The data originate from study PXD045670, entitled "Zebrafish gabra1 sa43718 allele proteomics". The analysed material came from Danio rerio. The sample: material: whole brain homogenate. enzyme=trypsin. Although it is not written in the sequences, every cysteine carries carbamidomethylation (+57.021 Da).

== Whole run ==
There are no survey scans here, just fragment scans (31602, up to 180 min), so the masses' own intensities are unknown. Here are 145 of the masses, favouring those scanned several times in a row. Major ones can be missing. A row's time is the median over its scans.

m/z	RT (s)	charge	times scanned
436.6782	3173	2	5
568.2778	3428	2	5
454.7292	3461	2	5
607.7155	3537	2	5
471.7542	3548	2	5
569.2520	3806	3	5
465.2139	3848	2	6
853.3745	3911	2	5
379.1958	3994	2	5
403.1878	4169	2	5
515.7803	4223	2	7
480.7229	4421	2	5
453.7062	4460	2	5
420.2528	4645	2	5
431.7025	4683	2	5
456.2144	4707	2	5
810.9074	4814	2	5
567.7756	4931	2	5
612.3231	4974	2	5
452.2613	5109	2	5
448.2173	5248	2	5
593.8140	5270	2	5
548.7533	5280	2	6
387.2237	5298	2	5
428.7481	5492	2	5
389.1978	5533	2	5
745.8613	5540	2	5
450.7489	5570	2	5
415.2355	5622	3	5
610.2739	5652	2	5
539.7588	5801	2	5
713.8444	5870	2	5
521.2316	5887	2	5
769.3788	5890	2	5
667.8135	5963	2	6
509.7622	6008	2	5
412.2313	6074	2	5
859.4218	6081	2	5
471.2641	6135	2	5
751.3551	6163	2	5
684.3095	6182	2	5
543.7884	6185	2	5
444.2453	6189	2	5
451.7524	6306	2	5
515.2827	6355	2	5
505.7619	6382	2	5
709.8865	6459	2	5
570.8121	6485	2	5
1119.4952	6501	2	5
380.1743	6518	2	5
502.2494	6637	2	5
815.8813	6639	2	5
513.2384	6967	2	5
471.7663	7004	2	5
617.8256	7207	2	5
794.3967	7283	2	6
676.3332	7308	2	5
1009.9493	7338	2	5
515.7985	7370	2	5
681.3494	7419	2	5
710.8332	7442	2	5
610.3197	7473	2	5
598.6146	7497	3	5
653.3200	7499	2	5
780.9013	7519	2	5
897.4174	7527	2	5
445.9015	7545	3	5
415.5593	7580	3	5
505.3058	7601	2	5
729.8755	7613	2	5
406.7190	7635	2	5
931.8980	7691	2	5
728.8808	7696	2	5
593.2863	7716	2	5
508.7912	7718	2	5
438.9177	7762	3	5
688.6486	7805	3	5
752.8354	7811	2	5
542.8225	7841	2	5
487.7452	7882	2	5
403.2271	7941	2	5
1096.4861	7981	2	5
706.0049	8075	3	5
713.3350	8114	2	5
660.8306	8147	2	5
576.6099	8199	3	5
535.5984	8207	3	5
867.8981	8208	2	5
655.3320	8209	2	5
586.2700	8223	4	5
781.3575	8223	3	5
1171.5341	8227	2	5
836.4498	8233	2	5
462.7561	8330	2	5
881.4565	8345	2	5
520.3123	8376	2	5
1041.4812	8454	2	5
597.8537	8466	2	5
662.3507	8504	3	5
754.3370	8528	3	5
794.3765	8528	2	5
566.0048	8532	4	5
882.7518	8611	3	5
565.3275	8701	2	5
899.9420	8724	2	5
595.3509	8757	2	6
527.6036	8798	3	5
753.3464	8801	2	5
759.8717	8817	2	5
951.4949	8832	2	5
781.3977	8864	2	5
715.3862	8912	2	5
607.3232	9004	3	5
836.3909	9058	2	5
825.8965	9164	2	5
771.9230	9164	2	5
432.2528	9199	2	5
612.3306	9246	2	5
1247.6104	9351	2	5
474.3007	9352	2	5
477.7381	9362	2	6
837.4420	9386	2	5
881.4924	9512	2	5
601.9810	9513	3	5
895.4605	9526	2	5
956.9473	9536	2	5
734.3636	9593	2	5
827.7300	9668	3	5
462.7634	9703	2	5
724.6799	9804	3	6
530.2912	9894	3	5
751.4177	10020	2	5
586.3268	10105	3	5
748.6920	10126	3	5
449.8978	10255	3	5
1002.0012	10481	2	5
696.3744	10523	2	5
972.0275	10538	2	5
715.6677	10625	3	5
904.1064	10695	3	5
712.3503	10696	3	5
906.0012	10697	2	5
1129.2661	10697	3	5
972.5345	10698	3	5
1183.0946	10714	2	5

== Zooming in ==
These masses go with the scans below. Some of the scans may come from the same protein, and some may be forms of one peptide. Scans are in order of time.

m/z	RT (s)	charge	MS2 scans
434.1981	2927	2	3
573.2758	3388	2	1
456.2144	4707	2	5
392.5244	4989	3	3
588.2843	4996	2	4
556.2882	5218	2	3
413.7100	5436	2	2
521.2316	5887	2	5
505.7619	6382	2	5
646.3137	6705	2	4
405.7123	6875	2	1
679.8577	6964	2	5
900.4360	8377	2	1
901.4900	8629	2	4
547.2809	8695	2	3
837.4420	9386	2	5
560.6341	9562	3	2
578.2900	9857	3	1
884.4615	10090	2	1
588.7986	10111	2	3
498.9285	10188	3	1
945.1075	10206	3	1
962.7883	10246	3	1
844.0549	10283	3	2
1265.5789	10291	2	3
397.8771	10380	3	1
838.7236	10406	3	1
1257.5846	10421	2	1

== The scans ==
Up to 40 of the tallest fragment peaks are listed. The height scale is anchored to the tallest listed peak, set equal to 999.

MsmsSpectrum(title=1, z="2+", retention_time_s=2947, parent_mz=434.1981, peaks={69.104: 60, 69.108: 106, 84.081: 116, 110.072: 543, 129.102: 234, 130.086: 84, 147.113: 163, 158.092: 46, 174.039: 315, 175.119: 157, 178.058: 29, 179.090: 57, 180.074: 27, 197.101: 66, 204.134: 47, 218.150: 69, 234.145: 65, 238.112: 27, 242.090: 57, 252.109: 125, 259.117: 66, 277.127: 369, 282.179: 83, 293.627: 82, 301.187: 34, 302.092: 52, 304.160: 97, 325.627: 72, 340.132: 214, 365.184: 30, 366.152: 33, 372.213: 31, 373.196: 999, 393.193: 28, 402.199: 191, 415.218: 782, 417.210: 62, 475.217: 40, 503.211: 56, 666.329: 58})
Peak annotations: y1 +K 147.113, y2 +A 218.150, y3 +M[Oxidation] 365.184, b2 +HN 252.109, b3 +N 366.152, b4 +H 503.211, b5^2+ +M[Oxidation] 325.627, y1-18 129.102, y1-17 130.086, y3-64 301.187, y6-64 666.329, a4 475.217, prec-64^2+ 402.199, immonium K-17 84.081, immonium H 110.072
Possible peptides:
1) HNNHM[Oxidation]AK | 0.99
Source protein: creatine kinase (ckma, A2BHA3)

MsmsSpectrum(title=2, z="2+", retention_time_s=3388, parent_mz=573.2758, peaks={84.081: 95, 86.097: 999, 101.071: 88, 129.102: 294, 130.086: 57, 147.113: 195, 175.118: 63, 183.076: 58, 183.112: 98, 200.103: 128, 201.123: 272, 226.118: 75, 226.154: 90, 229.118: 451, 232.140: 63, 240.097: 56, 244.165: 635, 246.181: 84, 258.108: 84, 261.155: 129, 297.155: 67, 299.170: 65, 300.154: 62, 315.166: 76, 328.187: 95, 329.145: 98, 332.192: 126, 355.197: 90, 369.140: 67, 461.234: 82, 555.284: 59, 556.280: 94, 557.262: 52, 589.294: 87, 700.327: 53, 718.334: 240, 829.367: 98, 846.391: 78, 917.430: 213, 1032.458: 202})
Peak annotations: y1 +K 147.113, y2 +N 261.155, y3 +A 332.192, y4 +E 461.234, y5 +Q 589.294, y6 +E 718.334, y7 +Q 846.391, y8 +A 917.430, y9 +D 1032.458, b2 +ID 229.118, b3 +A 300.154, y1-18 129.102, y1-17 130.086, y3-17 315.166, y6-18 700.327, y7-17 829.367, a2 201.123, internal-AQ 200.103, internal-QE-18 240.097, internal-QE 258.108, internal-AQE 329.145, immonium K-17 84.081, immonium L/I 86.097, immonium Q 101.071
Possible peptides:
1) IDAQEQEANK | 0.99
Source protein: ATP synthase subunit d, mitochondrial (atp5pd, Q6PC77)

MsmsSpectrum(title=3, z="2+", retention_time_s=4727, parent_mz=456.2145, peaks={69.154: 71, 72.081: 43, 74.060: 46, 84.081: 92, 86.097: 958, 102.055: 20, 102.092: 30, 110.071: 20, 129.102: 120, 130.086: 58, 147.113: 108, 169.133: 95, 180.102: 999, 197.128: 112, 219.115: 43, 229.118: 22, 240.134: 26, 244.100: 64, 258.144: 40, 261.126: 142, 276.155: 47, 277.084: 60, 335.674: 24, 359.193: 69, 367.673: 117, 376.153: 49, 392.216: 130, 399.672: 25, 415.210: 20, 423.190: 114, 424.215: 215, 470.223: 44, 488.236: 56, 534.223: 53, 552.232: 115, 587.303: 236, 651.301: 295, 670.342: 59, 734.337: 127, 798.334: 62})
Peak annotations: y1 +K 147.113, y2 +E 276.155, y3 +M[Oxidation] 423.190, y4 +E 552.232, y5 +V 651.301, y6 +M[Oxidation] 798.334, y6^2+ 399.672, b2 +LM[Oxidation] 261.126, y1-18 129.102, y1-17 130.086, y2-18 258.144, y3-64 359.193, y4-64 488.236, y4-18 534.223, y5-64 587.303, y6-64 734.337, y6-64^2+ 367.673, b2-64 197.128, prec-64^2+ 424.215, internal-VE 229.118, internal-EM[Oxidation] 277.084, internal-M[Oxidation]VE 376.153, immonium V 72.081, immonium K-17 84.081, immonium L/I 86.097, immonium E 102.055
Possible peptides:
1) LM[Oxidation]VEM[Oxidation]EK | 0.99
Source protein: creatine kinase (ckma, A2BHA3)

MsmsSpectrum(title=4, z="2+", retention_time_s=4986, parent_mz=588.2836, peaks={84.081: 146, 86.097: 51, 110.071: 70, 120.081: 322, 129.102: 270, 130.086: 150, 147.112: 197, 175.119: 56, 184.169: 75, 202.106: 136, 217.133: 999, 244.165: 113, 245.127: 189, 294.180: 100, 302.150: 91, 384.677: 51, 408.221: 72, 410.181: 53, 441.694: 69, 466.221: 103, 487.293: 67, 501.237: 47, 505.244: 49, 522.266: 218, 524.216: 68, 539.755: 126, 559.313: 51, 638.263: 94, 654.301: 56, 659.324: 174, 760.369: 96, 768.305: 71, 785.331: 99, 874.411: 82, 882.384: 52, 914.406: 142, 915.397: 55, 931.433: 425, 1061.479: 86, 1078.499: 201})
Peak annotations: y1 +K 147.112, y2 +F 294.180, y3 +N 408.221, y4 +N 522.266, y5 +H 659.324, y6 +T 760.369, y7 +N 874.411, y8 +G 931.433, y8^2+ 466.221, y9 +F 1078.499, y9^2+ 539.755, b2 +PF 245.127, b3 +G 302.150, b6 +NTH 654.301, b7^2+ +N 384.677, b8 +N 882.384, b8^2+ 441.694, y1-18 129.102, y1-17 130.086, y4-17 505.244, y8-17 914.406, y9-17 1061.479, a2 217.133, immonium K-17 84.081, immonium H 110.071, immonium F 120.081
Possible peptides:
1) PFGNTHNNFK | 0.99
Source protein: creatine kinase (ckma, A2BHA3)

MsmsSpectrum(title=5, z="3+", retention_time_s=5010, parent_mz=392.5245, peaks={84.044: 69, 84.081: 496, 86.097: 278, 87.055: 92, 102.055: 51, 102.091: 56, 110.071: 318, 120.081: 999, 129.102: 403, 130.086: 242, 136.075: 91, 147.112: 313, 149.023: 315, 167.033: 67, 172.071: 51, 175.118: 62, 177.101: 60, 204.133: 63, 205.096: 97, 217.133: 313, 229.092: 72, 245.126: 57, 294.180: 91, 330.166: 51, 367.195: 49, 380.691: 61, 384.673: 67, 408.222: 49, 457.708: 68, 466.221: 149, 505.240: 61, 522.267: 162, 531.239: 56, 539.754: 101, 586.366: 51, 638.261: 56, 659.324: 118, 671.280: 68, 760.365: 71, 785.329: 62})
Same neutral mass as scan 4, in a different charge state and at about the same time. Shared peaks include scan 4's y1, y2, y3, y4, y5, y6, y8^2+ and y9^2+.
Peak annotations: y1 +K 147.112, y2 +F 294.180, y3 +N 408.222, y4 +N 522.267, y5 +H 659.324, y5^2+ 330.166, y6 +T 760.365, y6^2+ 380.691, y8^2+ +GN 466.221, y9^2+ +F 539.754, b2 +PF 245.126, b7^2+ 384.673, y1-18 129.102, y1-17 130.086, y4-17 505.240, y8-17^2+ 457.708, y9-17^2+ 531.239, a2 217.133, internal-GN 172.071, internal-FG-28 177.101, internal-FG 205.096, internal-NN 229.092, immonium K-17 84.081, immonium N 87.055, immonium H 110.071, immonium F 120.081
Possible peptides:
1) PFGNTHNNFK | 0.99
Source protein: creatine kinase (ckma, A2BHA3)

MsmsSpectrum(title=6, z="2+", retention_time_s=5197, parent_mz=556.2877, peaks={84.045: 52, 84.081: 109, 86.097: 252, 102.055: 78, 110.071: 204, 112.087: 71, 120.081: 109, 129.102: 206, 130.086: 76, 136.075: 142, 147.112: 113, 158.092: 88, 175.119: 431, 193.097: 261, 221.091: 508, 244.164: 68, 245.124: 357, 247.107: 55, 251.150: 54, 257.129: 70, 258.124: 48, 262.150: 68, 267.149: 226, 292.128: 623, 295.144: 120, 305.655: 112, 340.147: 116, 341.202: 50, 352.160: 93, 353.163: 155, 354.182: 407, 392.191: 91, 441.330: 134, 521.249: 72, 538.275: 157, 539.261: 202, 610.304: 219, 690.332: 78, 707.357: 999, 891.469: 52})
Peak annotations: y1 +R 175.119, y2 +S 262.150, y5 +PHN 610.304, y5^2+ 305.655, y6 +P 707.357, y6^2+ 354.182, y8 +AL 891.469, b2 +GY 221.091, b3 +A 292.128, y1-17 158.092, y2-17 245.124, y6-17 690.332, a2 193.097, immonium L/I 86.097, immonium H 110.071, immonium R-17 112.087, immonium Y 136.075
Possible peptides:
1) GYALPPHNSR | 0.99
Source protein: creatine kinase (ckma, A2BHA3)

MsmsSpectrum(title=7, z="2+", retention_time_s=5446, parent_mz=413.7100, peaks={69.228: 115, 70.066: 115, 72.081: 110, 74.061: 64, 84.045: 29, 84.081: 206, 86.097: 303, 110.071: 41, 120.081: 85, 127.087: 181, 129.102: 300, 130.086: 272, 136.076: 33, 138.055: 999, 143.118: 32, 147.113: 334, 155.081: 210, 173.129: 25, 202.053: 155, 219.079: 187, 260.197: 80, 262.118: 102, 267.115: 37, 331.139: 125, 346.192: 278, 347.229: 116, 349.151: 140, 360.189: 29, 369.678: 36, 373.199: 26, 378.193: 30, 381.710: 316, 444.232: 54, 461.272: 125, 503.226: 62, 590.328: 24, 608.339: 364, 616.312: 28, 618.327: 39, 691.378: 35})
Peak annotations: y1 +K 147.113, y2 +L 260.197, y3 +S 347.229, y4 +N 461.272, y5 +F 608.339, y6^2+ +M[Oxidation] 378.193, b2 +AM[Oxidation] 219.079, y1-18 129.102, y1-17 130.086, y5-18 590.328, y6-64 691.378, y6-64^2+ 346.192, y6-17^2+ 369.678, b2-64 155.081, b5-64 503.226, b6-64 616.312, prec-64^2+ 381.710, internal-FNS-18 331.139, internal-FNS 349.151, immonium K-17 84.081, immonium L/I 86.097, immonium F 120.081
Possible peptides:
1) AM[Oxidation]FNSLK | 0.99
Source protein: ATP synthase subunit d, mitochondrial (atp5pd, Q6PC77)

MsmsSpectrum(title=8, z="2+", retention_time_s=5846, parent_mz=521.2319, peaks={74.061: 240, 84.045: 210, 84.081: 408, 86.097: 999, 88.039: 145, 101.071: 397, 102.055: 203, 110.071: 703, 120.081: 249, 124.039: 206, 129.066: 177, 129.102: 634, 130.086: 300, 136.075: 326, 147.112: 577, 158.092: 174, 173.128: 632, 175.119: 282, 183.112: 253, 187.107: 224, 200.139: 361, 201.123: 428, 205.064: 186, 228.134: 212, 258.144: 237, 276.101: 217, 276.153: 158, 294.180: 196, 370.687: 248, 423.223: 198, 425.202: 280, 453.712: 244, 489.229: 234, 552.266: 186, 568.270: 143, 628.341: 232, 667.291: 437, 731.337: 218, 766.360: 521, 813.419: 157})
Peak annotations: y1 +K 147.112, y2 +E 276.153, y3 +F 423.223, y4 +E 552.266, y5 +D 667.291, y6 +V 766.360, b2 +AG 129.066, b3 +M[Oxidation] 276.101, y1-18 129.102, y1-17 130.086, y2-18 258.144, a2 101.071, prec-64^2+ 489.229, immonium E-18 84.045, immonium K-17 84.081, immonium D 88.039, immonium E 102.055, immonium F 120.081
Possible peptides:
1) AGM[Oxidation]VDEFEK | 0.99
Source protein: ATP synthase subunit d, mitochondrial (atp5pd, Q6PC77)

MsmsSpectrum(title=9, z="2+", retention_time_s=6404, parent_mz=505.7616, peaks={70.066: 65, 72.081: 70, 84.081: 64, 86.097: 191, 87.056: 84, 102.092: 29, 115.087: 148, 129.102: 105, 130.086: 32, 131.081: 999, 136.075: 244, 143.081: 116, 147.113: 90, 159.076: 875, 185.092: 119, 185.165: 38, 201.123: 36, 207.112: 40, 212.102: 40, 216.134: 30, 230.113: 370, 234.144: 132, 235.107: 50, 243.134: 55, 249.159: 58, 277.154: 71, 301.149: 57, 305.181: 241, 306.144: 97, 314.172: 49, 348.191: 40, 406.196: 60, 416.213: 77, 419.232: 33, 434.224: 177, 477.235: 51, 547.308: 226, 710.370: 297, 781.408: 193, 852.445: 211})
Peak annotations: y1 +K 147.113, y2 +S 234.144, y3 +A 305.181, y4 +E 434.224, y5 +L 547.308, y6 +Y 710.370, y7 +A 781.408, y8 +A 852.445, b2 +SA 159.076, b3 +A 230.113, b4 +A 301.149, y1-18 129.102, y1-17 130.086, y2-18 216.134, y4-18 416.213, b3-18 212.102, a2 131.081, internal-AA-28 115.087, internal-AA 143.081, internal-AY-28 207.112, internal-AY 235.107, internal-LE 243.134, internal-YL-28 249.159, internal-YL 277.154, internal-AAY 306.144, internal-LEA 314.172, internal-AYL 348.191, internal-YLE 406.196, internal-AAYL 419.232, internal-AYLE 477.235, immonium K-17 84.081, immonium L/I 86.097, immonium Y 136.075
Possible peptides:
1) SAAAYLEASK | 0.99
Source protein: ATP synthase subunit d, mitochondrial (atp5pd, Q6PC77)

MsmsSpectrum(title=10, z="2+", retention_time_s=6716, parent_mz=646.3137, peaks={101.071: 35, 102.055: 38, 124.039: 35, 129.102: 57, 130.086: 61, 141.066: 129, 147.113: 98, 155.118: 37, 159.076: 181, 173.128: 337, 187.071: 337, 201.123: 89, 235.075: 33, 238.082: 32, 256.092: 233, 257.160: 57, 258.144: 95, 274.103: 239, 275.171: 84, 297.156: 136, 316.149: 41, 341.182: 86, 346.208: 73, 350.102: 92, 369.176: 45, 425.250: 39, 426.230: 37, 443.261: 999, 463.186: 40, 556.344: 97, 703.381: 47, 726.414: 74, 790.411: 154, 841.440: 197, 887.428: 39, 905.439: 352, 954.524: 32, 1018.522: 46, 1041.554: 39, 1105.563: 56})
Peak annotations: y1 +K 147.113, y2 +Q 275.171, y3 +A 346.208, y4 +P 443.261, y5 +I 556.344, y6 +M[Oxidation] 703.381, y7 +S 790.411, y8 +D 905.439, y9 +I 1018.522, y10 +S 1105.563, b2 +GE 187.071, b3 +S 274.103, y1-18 129.102, y1-17 130.086, y2-18 257.160, y2-17 258.144, y4-18 425.250, y4-17 426.230, y7-64 726.414, y8-64 841.440, y8-18 887.428, y9-64 954.524, y10-64 1041.554, b3-18 256.092, b4-18 369.176, a2 159.076, internal-SI-28 173.128, internal-SI 201.123, internal-SM[Oxidation] 235.075, internal-PAQ 297.156, internal-SID 316.149, internal-DSM[Oxidation] 350.102, internal-IDSM[Oxidation] 463.186, immonium Q 101.071, immonium E 102.055
Possible peptides:
1) GESIDSM[Oxidation]IPAQK | 0.99
Source protein: creatine kinase (ckma, A2BHA3)

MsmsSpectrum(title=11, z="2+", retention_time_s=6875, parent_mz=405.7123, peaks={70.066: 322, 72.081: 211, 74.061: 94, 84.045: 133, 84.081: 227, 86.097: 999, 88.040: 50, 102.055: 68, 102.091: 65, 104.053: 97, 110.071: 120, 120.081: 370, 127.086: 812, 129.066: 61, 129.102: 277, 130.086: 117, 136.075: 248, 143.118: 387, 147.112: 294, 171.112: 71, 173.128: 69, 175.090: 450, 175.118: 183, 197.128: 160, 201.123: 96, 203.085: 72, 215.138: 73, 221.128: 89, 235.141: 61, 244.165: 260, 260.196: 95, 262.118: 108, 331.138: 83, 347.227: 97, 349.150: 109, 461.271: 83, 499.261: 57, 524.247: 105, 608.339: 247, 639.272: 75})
Compared with scan 7, the neutral mass is about 16.00 Da lighter. The peaks in common include that scan's y1, y2, y3, y4 and y5. Shifted by that mass: scan 7's b2 to 203.085.
Peak annotations: y1 +K 147.112, y2 +L 260.196, y3 +S 347.227, y4 +N 461.271, y5 +F 608.339, b2 +AM 203.085, y1-18 129.102, y1-17 130.086, a2 175.090, internal-FNS-18 331.138, internal-FNS 349.150, immonium K-17 84.081, immonium L/I 86.097, immonium M 104.053, immonium F 120.081
Possible peptides:
1) AMFNSLK | 0.99
Source protein: ATP synthase subunit d, mitochondrial (atp5pd, Q6PC77)

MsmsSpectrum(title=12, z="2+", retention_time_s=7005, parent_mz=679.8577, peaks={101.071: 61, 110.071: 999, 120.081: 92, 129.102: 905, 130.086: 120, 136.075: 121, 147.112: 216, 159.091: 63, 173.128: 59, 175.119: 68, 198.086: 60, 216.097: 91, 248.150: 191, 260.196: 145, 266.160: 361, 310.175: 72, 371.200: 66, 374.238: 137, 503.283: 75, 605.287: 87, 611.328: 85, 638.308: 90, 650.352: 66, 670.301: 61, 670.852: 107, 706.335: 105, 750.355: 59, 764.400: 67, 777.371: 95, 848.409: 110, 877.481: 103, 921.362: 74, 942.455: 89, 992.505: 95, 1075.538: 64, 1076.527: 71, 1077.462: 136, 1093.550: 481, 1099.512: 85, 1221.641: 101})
Peak annotations: y1 +K 147.112, y2 +L 260.196, y3 +N 374.238, y4 +E 503.283, y5 +F 650.352, y6 +N 764.400, y7 +L 877.481, y8 +D 992.505, y9 +T 1093.550, y10 +K 1221.641, y10^2+ 611.328, b2 +HK 266.160, b9 1099.512, y1-18 129.102, y1-17 130.086, y9-18 1075.538, y9-17 1076.527, b2-18 248.150, prec-18^2+ 670.852, immonium H 110.071, immonium F 120.081
Possible peptides:
1) HKTDLNFENLK | 0.99
Source protein: creatine kinase (ckma, A2BHA3)

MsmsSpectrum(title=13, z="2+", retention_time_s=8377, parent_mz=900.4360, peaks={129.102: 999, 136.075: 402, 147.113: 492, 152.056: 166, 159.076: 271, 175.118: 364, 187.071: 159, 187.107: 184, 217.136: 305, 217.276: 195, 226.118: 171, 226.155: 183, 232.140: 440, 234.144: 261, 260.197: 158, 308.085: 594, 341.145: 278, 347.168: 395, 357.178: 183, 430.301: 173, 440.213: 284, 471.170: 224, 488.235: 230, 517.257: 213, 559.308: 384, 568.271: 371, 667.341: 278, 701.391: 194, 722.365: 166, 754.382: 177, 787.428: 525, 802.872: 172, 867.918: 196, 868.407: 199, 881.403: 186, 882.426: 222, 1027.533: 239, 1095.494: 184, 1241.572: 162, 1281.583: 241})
Peak annotations: y1 +K 147.113, y2 +S 234.144, y5 +PDL 559.308, y6 +Y 722.365, y9 +DEE 1095.494, y11 +SV 1281.583, b10 1241.572, y1-18 129.102, immonium Y 136.075
Possible peptides:
1) KLNYSVDEEYPDLSK | 0.90
Source protein: creatine kinase (ckma, A2BHA3)

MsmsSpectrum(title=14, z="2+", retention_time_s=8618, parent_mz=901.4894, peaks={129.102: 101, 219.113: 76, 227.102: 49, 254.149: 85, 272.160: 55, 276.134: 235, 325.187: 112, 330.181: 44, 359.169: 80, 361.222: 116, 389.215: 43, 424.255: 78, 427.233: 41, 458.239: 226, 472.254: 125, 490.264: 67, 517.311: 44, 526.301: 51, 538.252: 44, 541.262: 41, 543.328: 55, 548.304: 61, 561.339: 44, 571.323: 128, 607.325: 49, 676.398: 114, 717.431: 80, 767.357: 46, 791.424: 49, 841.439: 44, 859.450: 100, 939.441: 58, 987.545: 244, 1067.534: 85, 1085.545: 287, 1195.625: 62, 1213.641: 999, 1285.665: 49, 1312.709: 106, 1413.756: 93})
Peak annotations: no assignments
Possible peptides: no reliable match

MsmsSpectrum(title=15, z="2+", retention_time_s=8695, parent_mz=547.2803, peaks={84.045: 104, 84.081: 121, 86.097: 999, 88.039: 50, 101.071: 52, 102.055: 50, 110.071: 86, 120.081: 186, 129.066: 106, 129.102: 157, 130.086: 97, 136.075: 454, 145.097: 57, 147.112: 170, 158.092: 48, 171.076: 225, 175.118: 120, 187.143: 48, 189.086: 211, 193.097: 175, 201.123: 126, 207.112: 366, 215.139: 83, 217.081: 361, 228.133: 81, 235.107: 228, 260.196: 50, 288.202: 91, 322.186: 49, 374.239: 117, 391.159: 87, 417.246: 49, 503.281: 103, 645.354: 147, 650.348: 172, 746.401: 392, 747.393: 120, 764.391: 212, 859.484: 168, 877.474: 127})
Compared with scan 12, the neutral mass is about 265.15 Da lighter. Shared peaks include that scan's y1, y2, y3, y4, y5, y6 and y7.
Peak annotations: y1 +K 147.112, y2 +L 260.196, y3 +N 374.239, y4 +E 503.281, y5 +F 650.348, y6 +N 764.391, y7 +L 877.474, b2 +TD 217.081, y1-18 129.102, y1-17 130.086, a2 189.086, internal-LN 228.133, internal-NFE 391.159, immonium E-18 84.045, immonium K-17 84.081, immonium L/I 86.097, immonium D 88.039, immonium E 102.055, immonium F 120.081
Possible peptides:
1) TDLNFENLK | 0.99
Source protein: creatine kinase (ckma, A2BHA3)

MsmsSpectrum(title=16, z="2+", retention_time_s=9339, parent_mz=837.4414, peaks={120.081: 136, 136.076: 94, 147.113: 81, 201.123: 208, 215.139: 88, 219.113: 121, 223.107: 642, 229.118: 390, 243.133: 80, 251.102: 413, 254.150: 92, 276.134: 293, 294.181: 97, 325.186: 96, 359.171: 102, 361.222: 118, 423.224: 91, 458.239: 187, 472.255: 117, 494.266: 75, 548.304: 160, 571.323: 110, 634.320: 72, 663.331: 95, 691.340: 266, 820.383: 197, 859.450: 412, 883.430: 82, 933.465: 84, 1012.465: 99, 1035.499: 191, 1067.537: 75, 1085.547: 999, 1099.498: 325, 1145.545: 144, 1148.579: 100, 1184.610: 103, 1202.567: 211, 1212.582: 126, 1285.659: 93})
Peak annotations: y1 +K 147.113, y5 548.304, y6 +D 663.331, y8 +PV 859.450, y10 +PE 1085.547, y11 +V 1184.610, y12 +T 1285.659, b2 +FA 219.113, b3 +G 276.134, y2-17 201.123, y10-18 1067.537, b5-18 472.255, b6-18 571.323, internal-LT 215.139, internal-VPEP 423.224, immonium F 120.081
Possible peptides:
1) FAGLTVPEPVDTQTAK | 0.99
Source protein: ATP synthase subunit d, mitochondrial (atp5pd, Q6PC77)
Another precursor seems to contribute: VELEGPDIEGPEGGFK (2+, m/z 836.91): b2 229.118, y2 294.181, y6 634.320, y7 691.340, y8 820.383, y9 933.465, y11 1145.545, y12 1202.567

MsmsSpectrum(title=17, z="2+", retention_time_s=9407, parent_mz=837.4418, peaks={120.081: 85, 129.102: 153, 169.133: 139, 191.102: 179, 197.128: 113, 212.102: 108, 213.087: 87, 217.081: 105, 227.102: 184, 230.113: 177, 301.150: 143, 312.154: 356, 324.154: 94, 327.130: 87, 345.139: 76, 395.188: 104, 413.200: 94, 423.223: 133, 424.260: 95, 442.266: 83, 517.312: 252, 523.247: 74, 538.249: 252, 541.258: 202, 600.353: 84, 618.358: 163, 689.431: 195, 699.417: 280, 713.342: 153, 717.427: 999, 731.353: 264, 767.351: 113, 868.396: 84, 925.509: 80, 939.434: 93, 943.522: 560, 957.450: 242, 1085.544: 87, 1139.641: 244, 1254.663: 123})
Peak annotations: y2 +TA 191.102, y7 731.353, y9 +PE 957.450, b5 517.312, b6 +T 618.358, b7 +V 717.427, b9 +PE 943.522, b11 +PV 1139.641, b12 +D 1254.663, y3-18 301.150, y7-18 713.342, y9-18 939.434, b6-18 600.353, b7-18 699.417, b9-18 925.509, a7 689.431, internal-VP-28 169.133, internal-VP 197.128, internal-TQ-18 212.102, internal-DT 217.081, internal-PE 227.102, internal-TQ 230.113, internal-PVD 312.154, internal-PEP 324.154, internal-DTQ-18 327.130, internal-DTQ 345.139, internal-PVDT 413.200, internal-VPEP 423.223, internal-PEPVD 538.249, internal-PVDTQ 541.258, immonium F 120.081
Possible peptides:
1) KFAGLTVPEPVDTQTA | 0.90
Source protein: ATP synthase subunit d, mitochondrial (atp5pd, Q6PC77)

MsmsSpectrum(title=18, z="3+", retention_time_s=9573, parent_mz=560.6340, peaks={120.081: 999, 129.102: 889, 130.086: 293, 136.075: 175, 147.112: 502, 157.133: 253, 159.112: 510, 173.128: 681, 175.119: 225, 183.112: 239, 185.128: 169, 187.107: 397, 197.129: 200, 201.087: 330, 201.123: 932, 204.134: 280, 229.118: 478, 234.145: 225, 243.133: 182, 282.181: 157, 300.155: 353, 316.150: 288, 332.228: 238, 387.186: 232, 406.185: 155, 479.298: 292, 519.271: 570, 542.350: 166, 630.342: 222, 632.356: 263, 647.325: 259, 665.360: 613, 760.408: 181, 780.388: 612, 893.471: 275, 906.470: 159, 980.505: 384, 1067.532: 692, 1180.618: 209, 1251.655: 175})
Peak annotations: y1 +K 147.112, y2 +G 204.134, y3 +K 332.228, y4 +F 479.298, y6 +GE 665.360, y7 +D 780.388, y8 +L 893.471, y9 +S 980.505, y10 +S 1067.532, y11 +L 1180.618, y12 +A 1251.655, b2 +LS 201.123, y1-18 129.102, y1-17 130.086, y2-17 187.107, b2-18 183.112, b3-18 282.181, a2 173.128, internal-AL-28 157.133, internal-AL 185.128, internal-EA 201.087, internal-VE 229.118, internal-VEA 300.155, internal-SVE 316.150, internal-SVEA 387.186, immonium F 120.081
Possible peptides:
1) LSVEALSSLDGEFKGK | 0.99
Source protein: creatine kinase (ckma, A2BHA3)

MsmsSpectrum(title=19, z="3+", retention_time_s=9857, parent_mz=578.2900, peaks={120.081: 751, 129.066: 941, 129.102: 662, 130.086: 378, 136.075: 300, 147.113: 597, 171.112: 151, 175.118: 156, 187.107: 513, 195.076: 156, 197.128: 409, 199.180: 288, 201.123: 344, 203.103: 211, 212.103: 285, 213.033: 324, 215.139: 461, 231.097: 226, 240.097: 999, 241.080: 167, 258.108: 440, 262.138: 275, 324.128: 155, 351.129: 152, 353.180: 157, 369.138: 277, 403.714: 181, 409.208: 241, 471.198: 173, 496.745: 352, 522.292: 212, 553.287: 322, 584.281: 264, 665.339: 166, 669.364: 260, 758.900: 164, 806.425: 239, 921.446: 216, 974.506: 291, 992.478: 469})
Peak annotations: y1 +K 147.113, y2 +D 262.138, y3 +F 409.208, y4 +L 522.292, y5 +F 669.364, y6 +H 806.425, y6^2+ 403.714, y7 +D 921.446, y8 +A 992.478, y8^2+ 496.745, y9^2+ +I 553.287, b2 +EQ 258.108, y1-18 129.102, y1-17 130.086, y11-17^2+ 665.339, b2-18 240.097, b2-17 241.080, b3-18 369.138, internal-ADH 324.128, internal-ADHF 471.198, immonium F 120.081
Possible peptides:
1) EQEQLIADHFLFDK | 0.99
Source protein: creatine kinase (ckma, A2BHA3)

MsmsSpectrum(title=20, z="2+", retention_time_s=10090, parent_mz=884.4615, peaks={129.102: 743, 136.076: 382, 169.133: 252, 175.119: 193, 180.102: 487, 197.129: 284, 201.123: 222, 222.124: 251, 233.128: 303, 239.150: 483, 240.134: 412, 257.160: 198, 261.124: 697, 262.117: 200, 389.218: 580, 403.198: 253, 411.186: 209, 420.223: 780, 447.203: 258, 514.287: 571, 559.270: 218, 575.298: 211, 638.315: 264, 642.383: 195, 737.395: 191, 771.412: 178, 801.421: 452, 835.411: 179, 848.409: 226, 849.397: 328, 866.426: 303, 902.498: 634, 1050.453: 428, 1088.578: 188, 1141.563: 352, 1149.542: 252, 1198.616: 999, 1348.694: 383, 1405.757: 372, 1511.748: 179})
Peak annotations: y5 514.287, y6 +K 642.383, y8 +PY 902.498, y9 +W 1088.578, y11 +PY 1348.694, y12 +Y 1511.748, b2 +QK 257.160, b3 +Y 420.223, b6 +PYW 866.426, b2-18 239.150, b2-17 240.134, b3-17 403.198, b6-18 848.409, b6-17 849.397, internal-KYP 389.218, internal-PYW 447.203, internal-WPYK 575.298, internal-PYWPYK 835.411, immonium Y 136.076
Possible peptides:
1) QKYPYWPYKPVADL | 0.90
Source protein: ATP synthase subunit d, mitochondrial (atp5pd, Q6PC77)

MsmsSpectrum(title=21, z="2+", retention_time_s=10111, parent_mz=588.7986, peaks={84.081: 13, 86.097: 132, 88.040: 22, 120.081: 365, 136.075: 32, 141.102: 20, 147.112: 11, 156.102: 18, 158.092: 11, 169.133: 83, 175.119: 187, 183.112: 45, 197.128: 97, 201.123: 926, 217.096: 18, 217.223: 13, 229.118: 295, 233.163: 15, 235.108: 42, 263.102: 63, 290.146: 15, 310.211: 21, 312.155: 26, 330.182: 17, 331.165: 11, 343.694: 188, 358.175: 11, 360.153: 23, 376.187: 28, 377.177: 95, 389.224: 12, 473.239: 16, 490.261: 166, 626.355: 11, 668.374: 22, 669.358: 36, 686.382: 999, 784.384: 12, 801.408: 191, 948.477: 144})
Peak annotations: y1 +R 175.119, y2 +D 290.146, y3 +S 377.177, y4 +I 490.261, y6 +PV 686.382, y6^2+ 343.694, y7 +D 801.408, y8 +F 948.477, b2 +DL 229.118, b3 +F 376.187, y1-17 158.092, y3-17 360.153, y4-17 473.239, y6-18 668.374, y6-17 669.358, y7-17 784.384, b3-18 358.175, a1 88.040, a2 201.123, internal-PV-28 169.133, internal-PV 197.128, internal-FD-28 235.108, internal-FD 263.102, internal-PVI 310.211, internal-DPV 312.155, immonium L/I 86.097, immonium F 120.081
Possible peptides:
1) DLFDPVISDR | 0.99
Source protein: creatine kinase (ckma, A2BHA3)

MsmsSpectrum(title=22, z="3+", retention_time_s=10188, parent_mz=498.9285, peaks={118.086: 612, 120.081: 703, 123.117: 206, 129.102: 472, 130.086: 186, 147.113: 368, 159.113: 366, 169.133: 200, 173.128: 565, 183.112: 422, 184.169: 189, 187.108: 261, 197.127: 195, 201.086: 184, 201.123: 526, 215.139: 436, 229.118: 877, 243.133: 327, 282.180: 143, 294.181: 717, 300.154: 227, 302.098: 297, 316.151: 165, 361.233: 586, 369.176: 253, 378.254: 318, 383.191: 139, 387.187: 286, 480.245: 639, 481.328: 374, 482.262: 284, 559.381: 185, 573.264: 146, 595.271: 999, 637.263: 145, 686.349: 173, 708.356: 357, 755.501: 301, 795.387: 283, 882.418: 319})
Compared with scan 18, the neutral mass is about 185.12 Da lighter. Recurring here: scan 18's b2 and y1. Moved by the same mass: that scan's y4 to 294.181 (y2 here), y6 to 480.245 (y4 here), y7 to 595.271 (y5 here), y8 to 708.356 (y6 here), y9 to 795.387 (y7 here).
Peak annotations: y1 +K 147.113, y2 +F 294.181, y4 +GE 480.245, y5 +D 595.271, y6 +L 708.356, y7 +S 795.387, y8 +S 882.418, b2 +LS 201.123, y1-18 129.102, y1-17 130.086, b2-18 183.112, b3-18 282.180, b5-18 482.262, a2 173.128, internal-SV-28 159.113, internal-SV 187.108, internal-EA 201.086, internal-VE 229.118, internal-VEA 300.154, internal-DGE 302.098, internal-SVE 316.151, internal-SVEA 387.187, immonium F 120.081
Possible peptides:
1) LSVEALSSLDGEFK | 0.99
Source protein: creatine kinase (ckma, A2BHA3)

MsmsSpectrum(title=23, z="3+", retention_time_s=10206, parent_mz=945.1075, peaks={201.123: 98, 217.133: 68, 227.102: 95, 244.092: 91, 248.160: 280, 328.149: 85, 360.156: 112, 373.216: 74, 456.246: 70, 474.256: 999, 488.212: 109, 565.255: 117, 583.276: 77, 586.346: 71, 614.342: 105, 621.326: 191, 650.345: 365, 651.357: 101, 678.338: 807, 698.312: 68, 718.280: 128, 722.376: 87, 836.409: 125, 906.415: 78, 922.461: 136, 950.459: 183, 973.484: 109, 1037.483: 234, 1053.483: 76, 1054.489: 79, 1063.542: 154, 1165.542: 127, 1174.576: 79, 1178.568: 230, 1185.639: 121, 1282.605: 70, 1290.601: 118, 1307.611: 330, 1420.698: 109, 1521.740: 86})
Peak annotations: y2 +TK 248.160, y4 +PE 474.256, y5 +F 621.326, y6 +T 722.376, y7 +N 836.409, y8 +N 950.459, y9 +L 1063.542, y10 +D 1178.568, y11 +E 1307.611, y12 +I 1420.698, y13 +T 1521.740, b4 565.255, b5 +I 678.338, b7 +PF 922.461, b8 +D 1037.483, b9 +Q 1165.542, b9^2+ 583.276, y4-18 456.246, b5-64 614.342, b8-64 973.484, b11-18^2+ 698.312, a5 650.345, internal-PE 227.102, internal-DQ 244.092, internal-PET 328.149, internal-PFD 360.156, internal-PFDQ 488.212
Possible peptides:
1) FRNM[Oxidation]IPFDQM[Oxidation]TIEDLNNTFPETK | 0.99
Source protein: ATP synthase subunit d, mitochondrial (atp5pd, Q6PC77)

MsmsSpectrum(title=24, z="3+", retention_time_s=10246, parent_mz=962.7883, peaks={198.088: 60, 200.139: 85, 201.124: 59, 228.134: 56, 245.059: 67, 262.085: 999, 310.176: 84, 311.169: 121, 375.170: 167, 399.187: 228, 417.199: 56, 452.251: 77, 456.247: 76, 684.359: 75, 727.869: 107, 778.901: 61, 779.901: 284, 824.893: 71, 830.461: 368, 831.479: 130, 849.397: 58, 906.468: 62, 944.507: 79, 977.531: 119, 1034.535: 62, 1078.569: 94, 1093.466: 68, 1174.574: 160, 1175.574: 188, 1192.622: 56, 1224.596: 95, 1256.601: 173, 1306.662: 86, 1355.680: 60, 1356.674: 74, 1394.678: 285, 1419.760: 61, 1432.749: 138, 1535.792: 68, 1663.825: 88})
Peak annotations: y7 830.461, y8 +F 977.531, y9 +T 1078.569, y10 +N 1192.622, y11 +N 1306.662, y12 +L 1419.760, y14 +ED 1663.825, y21^2+ 1256.601, b2 +NM[Oxidation] 262.085, b3 +I 375.170, y21-64^2+ 1224.596, b2-64 198.088, b2-17 245.059, b3-64 311.169, internal-LN-28 200.139, internal-LN 228.134, internal-PETK 456.247, internal-PETKLD 684.359
Possible peptides:
1) NM[Oxidation]IPFDQM[Oxidation]TIEDLNNTFPETKLDK | 0.90
Source protein: ATP synthase subunit d, mitochondrial (atp5pd, Q6PC77)

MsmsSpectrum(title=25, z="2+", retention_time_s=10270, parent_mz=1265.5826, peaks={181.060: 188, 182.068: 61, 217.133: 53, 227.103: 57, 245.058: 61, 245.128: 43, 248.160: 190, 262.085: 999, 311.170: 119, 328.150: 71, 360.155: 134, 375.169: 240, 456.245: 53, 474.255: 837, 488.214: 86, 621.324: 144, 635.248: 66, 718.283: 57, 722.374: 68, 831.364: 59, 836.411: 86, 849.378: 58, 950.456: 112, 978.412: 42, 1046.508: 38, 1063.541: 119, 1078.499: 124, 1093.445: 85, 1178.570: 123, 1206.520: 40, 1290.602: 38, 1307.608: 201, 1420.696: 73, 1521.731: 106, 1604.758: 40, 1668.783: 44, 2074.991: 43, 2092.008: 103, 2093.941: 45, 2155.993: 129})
Against scan 23, this peptide measures about 303.15 Da lighter. The peaks in common include that scan's y6, y7, y8, y9, y10, y11, y12 and y13.
Peak annotations: y2 +TK 248.160, y4 +PE 474.255, y5 +F 621.324, y6 +T 722.374, y7 +N 836.411, y8 +N 950.456, y9 +L 1063.541, y10 +D 1178.570, y11 +E 1307.608, y12 +I 1420.696, y13 +T 1521.731, y14 +M[Oxidation] 1668.783, y18 2155.993, y18^2+ 1078.499, b2 +NM[Oxidation] 262.085, b3 +I 375.169, y4-18 456.245, y9-17 1046.508, b2-17 245.058, b3-64 311.170, b10-17 1206.520, internal-PF-28 217.133, internal-PE 227.103, internal-PF 245.128, internal-PET 328.150, internal-PFD 360.155, internal-PFDQ 488.214, internal-PFDQM[Oxidation] 635.248
Possible peptides:
1) NM[Oxidation]IPFDQM[Oxidation]TIEDLNNTFPETK | 0.99
Source protein: ATP synthase subunit d, mitochondrial (atp5pd, Q6PC77)

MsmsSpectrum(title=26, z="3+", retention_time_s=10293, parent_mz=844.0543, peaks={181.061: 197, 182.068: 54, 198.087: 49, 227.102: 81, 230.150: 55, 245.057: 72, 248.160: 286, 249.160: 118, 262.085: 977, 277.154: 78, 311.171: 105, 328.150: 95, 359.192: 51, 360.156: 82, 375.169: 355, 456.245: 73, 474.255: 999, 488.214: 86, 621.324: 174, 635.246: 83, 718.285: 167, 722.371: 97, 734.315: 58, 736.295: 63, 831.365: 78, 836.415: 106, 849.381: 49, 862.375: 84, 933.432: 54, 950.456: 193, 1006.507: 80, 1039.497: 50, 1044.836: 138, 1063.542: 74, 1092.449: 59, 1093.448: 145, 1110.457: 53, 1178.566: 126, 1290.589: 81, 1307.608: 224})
The same neutral mass as scan 25, at another charge and at about the same time. Recurring here: that scan's y4, y5, y6, y7, y8, y9, y10 and y11.
Peak annotations: y2 +TK 248.160, y4 +PE 474.255, y5 +F 621.324, y6 +T 722.371, y7 +N 836.415, y8 +N 950.456, y9 +L 1063.542, y10 +D 1178.566, y11 +E 1307.608, b2 +NM[Oxidation] 262.085, b3 +I 375.169, b6 +PFD 734.315, b7 +Q 862.375, b9 +M[Oxidation]T 1110.457, y2-18 230.150, y3-18 359.192, y4-18 456.245, y8-17 933.432, y11-17 1290.589, b2-64 198.087, b2-17 245.057, b3-64 311.171, b9-18 1092.449, internal-PE 227.102, internal-PET 328.150, internal-PFD 360.156, internal-PFDQ 488.214, internal-PFDQM[Oxidation] 635.246, internal-PFDQM[Oxidation]T 736.295
Possible peptides:
1) NM[Oxidation]IPFDQM[Oxidation]TIEDLNNTFPETK | 0.99
Source protein: ATP synthase subunit d, mitochondrial (atp5pd, Q6PC77)

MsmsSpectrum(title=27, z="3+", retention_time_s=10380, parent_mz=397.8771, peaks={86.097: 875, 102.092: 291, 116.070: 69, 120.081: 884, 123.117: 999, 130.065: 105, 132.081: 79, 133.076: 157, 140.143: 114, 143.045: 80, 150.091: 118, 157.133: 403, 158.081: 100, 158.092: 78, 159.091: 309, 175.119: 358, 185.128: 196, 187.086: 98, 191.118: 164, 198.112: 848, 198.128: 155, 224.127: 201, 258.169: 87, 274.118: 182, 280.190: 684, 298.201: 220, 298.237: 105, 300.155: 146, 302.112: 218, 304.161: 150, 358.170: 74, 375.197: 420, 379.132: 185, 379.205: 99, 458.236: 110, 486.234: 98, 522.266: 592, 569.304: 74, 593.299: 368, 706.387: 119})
Peak annotations: y1 +R 175.119, y2 +E 304.161, y3 +A 375.197, y4 +F 522.266, y5 +A 593.299, y6 +L 706.387, b2 +AI 185.128, b3 +D 300.155, b4 +W 486.234, y1-17 158.092, y3-17 358.170, a2 157.133, a4 458.236, internal-DW-28 274.118, internal-DW 302.112, immonium L/I 86.097, immonium F 120.081, immonium W 159.091
Possible peptides:
1) AIDWLAFAER | 0.99
Source protein: ATP synthase subunit d, mitochondrial (atp5pd, Q6PC77)

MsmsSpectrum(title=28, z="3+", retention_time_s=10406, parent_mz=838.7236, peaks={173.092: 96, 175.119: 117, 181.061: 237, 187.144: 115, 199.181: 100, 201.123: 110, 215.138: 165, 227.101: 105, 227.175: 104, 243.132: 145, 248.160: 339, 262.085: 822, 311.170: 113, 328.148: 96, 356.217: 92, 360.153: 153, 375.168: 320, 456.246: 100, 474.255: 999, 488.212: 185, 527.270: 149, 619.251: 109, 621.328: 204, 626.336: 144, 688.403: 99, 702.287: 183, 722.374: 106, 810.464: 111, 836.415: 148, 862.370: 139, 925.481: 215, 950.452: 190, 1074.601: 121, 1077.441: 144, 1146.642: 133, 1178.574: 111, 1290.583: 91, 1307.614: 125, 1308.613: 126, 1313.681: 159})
Compared with scan 26, this peptide measures about 15.99 Da lighter. Shared peaks include scan 26's y2, y4, y5, y6, y7, y8, y10 and y11.
Peak annotations: y2 +TK 248.160, y4 +PE 474.255, y5 +F 621.328, y5^2+ 311.170, y6 +T 722.374, y7 +N 836.415, y8 +N 950.452, y10 +DL 1178.574, y11 +E 1307.614, b2 +NM[Oxidation] 262.085, b3 +I 375.168, b7 862.370, y4-18 456.246, y11-17 1290.583, b9-17 1077.441, internal-TI-28 187.144, internal-TI 215.138, internal-PE 227.101, internal-IE 243.132, internal-PET 328.148, internal-PFD 360.153, internal-PFDQ 488.212, internal-PFDQM 619.251, y11 13C 1308.613
Possible peptides:
1) NM[Oxidation]IPFDQMTIEDLNNTFPETK | 0.99
Source protein: ATP synthase subunit d, mitochondrial (atp5pd, Q6PC77)

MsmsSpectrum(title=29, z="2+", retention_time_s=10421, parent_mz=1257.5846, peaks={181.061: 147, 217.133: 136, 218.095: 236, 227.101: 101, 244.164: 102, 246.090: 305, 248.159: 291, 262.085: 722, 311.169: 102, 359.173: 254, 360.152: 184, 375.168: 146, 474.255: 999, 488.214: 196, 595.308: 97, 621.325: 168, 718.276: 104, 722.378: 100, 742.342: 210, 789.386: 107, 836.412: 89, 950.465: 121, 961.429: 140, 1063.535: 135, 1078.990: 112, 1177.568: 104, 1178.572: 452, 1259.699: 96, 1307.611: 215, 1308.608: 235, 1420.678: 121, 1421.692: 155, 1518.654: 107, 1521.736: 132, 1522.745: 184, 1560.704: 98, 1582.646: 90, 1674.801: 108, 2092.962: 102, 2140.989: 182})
The same neutral mass as scan 28, in a different charge state and at about the same time. The peaks in common include that scan's y2, y4, y5, y6, y7, y8, y10 and y11.
Peak annotations: y2 +TK 248.159, y4 +PE 474.255, y5 +F 621.325, y6 +T 722.378, y7 +N 836.412, y8 +N 950.465, y9 +L 1063.535, y10 +D 1178.572, y11 +E 1307.611, y12 +I 1420.678, y13 +T 1521.736, b2 +NM[Oxidation] 262.085, b3 +I 375.168, b3-64 311.169, internal-PE 227.101, internal-PFD 360.152, internal-PFDQ 488.214, y11 13C 1308.608, y12 13C 1421.692, y13 13C 1522.745
Possible peptides:
1) NM[Oxidation]IPFDQMTIEDLNNTFPETK | 0.70
2) NMIPFDQM[Oxidation]TIEDLNNTFPETK | 0.25
These differ only in where the modification sits.
Source protein: ATP synthase subunit d, mitochondrial (atp5pd, Q6PC77)

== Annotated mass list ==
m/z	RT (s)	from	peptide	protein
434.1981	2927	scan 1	HNNHM[Oxidation]AK	ckma
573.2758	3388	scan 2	IDAQEQEANK	atp5pd
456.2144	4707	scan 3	LM[Oxidation]VEM[Oxidation]EK	ckma
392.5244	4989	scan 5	PFGNTHNNFK	ckma
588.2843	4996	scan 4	PFGNTHNNFK	ckma
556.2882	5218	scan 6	GYALPPHNSR	ckma
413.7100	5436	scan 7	AM[Oxidation]FNSLK	atp5pd
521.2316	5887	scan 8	AGM[Oxidation]VDEFEK	atp5pd
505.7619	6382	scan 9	SAAAYLEASK	atp5pd
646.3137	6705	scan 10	GESIDSM[Oxidation]IPAQK	ckma
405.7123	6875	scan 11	AMFNSLK	atp5pd
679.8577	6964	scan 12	HKTDLNFENLK	ckma
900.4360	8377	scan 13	KLNYSVDEEYPDLSK	ckma
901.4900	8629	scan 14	unlabelled	-
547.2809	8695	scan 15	TDLNFENLK	ckma
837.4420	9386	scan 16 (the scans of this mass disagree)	FAGLTVPEPVDTQTAK	atp5pd
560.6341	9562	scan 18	LSVEALSSLDGEFKGK	ckma
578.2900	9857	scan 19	EQEQLIADHFLFDK	ckma
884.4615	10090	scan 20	QKYPYWPYKPVADL	atp5pd
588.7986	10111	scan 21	DLFDPVISDR	ckma
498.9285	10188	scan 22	LSVEALSSLDGEFK	ckma
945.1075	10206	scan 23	FRNM[Oxidation]IPFDQM[Oxidation]TIEDLNNTFPETK	atp5pd
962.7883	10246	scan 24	NM[Oxidation]IPFDQM[Oxidation]TIEDLNNTFPETKLDK	atp5pd
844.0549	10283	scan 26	NM[Oxidation]IPFDQM[Oxidation]TIEDLNNTFPETK	atp5pd
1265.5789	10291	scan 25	NM[Oxidation]IPFDQM[Oxidation]TIEDLNNTFPETK	atp5pd
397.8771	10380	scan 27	AIDWLAFAER	atp5pd
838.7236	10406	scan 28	NM[Oxidation]IPFDQMTIEDLNNTFPETK	atp5pd
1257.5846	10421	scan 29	NM[Oxidation]IPFDQMTIEDLNNTFPETK (site uncertain)	atp5pd

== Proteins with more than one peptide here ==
- Scans 1, 3, 4, 5, 6, 10, 12, 13, 15, 18, 19, 21 and 22: 12 peptides of creatine kinase (ckma, A2BHA3). These scans cover residues 2-32, 87-96, 106-116, 139-148, 157-172, 183-196, 359-365 and 370-381 of its 381 residues.
- Scans 2, 7, 8, 9, 11, 16, 17, 20, 23, 24, 25, 26, 27, 28 and 29: 11 peptides of ATP synthase subunit d, mitochondrial (atp5pd, Q6PC77). These scans cover residues 10-19, 26-32, 64-109 and 122-161 of its 161 residues.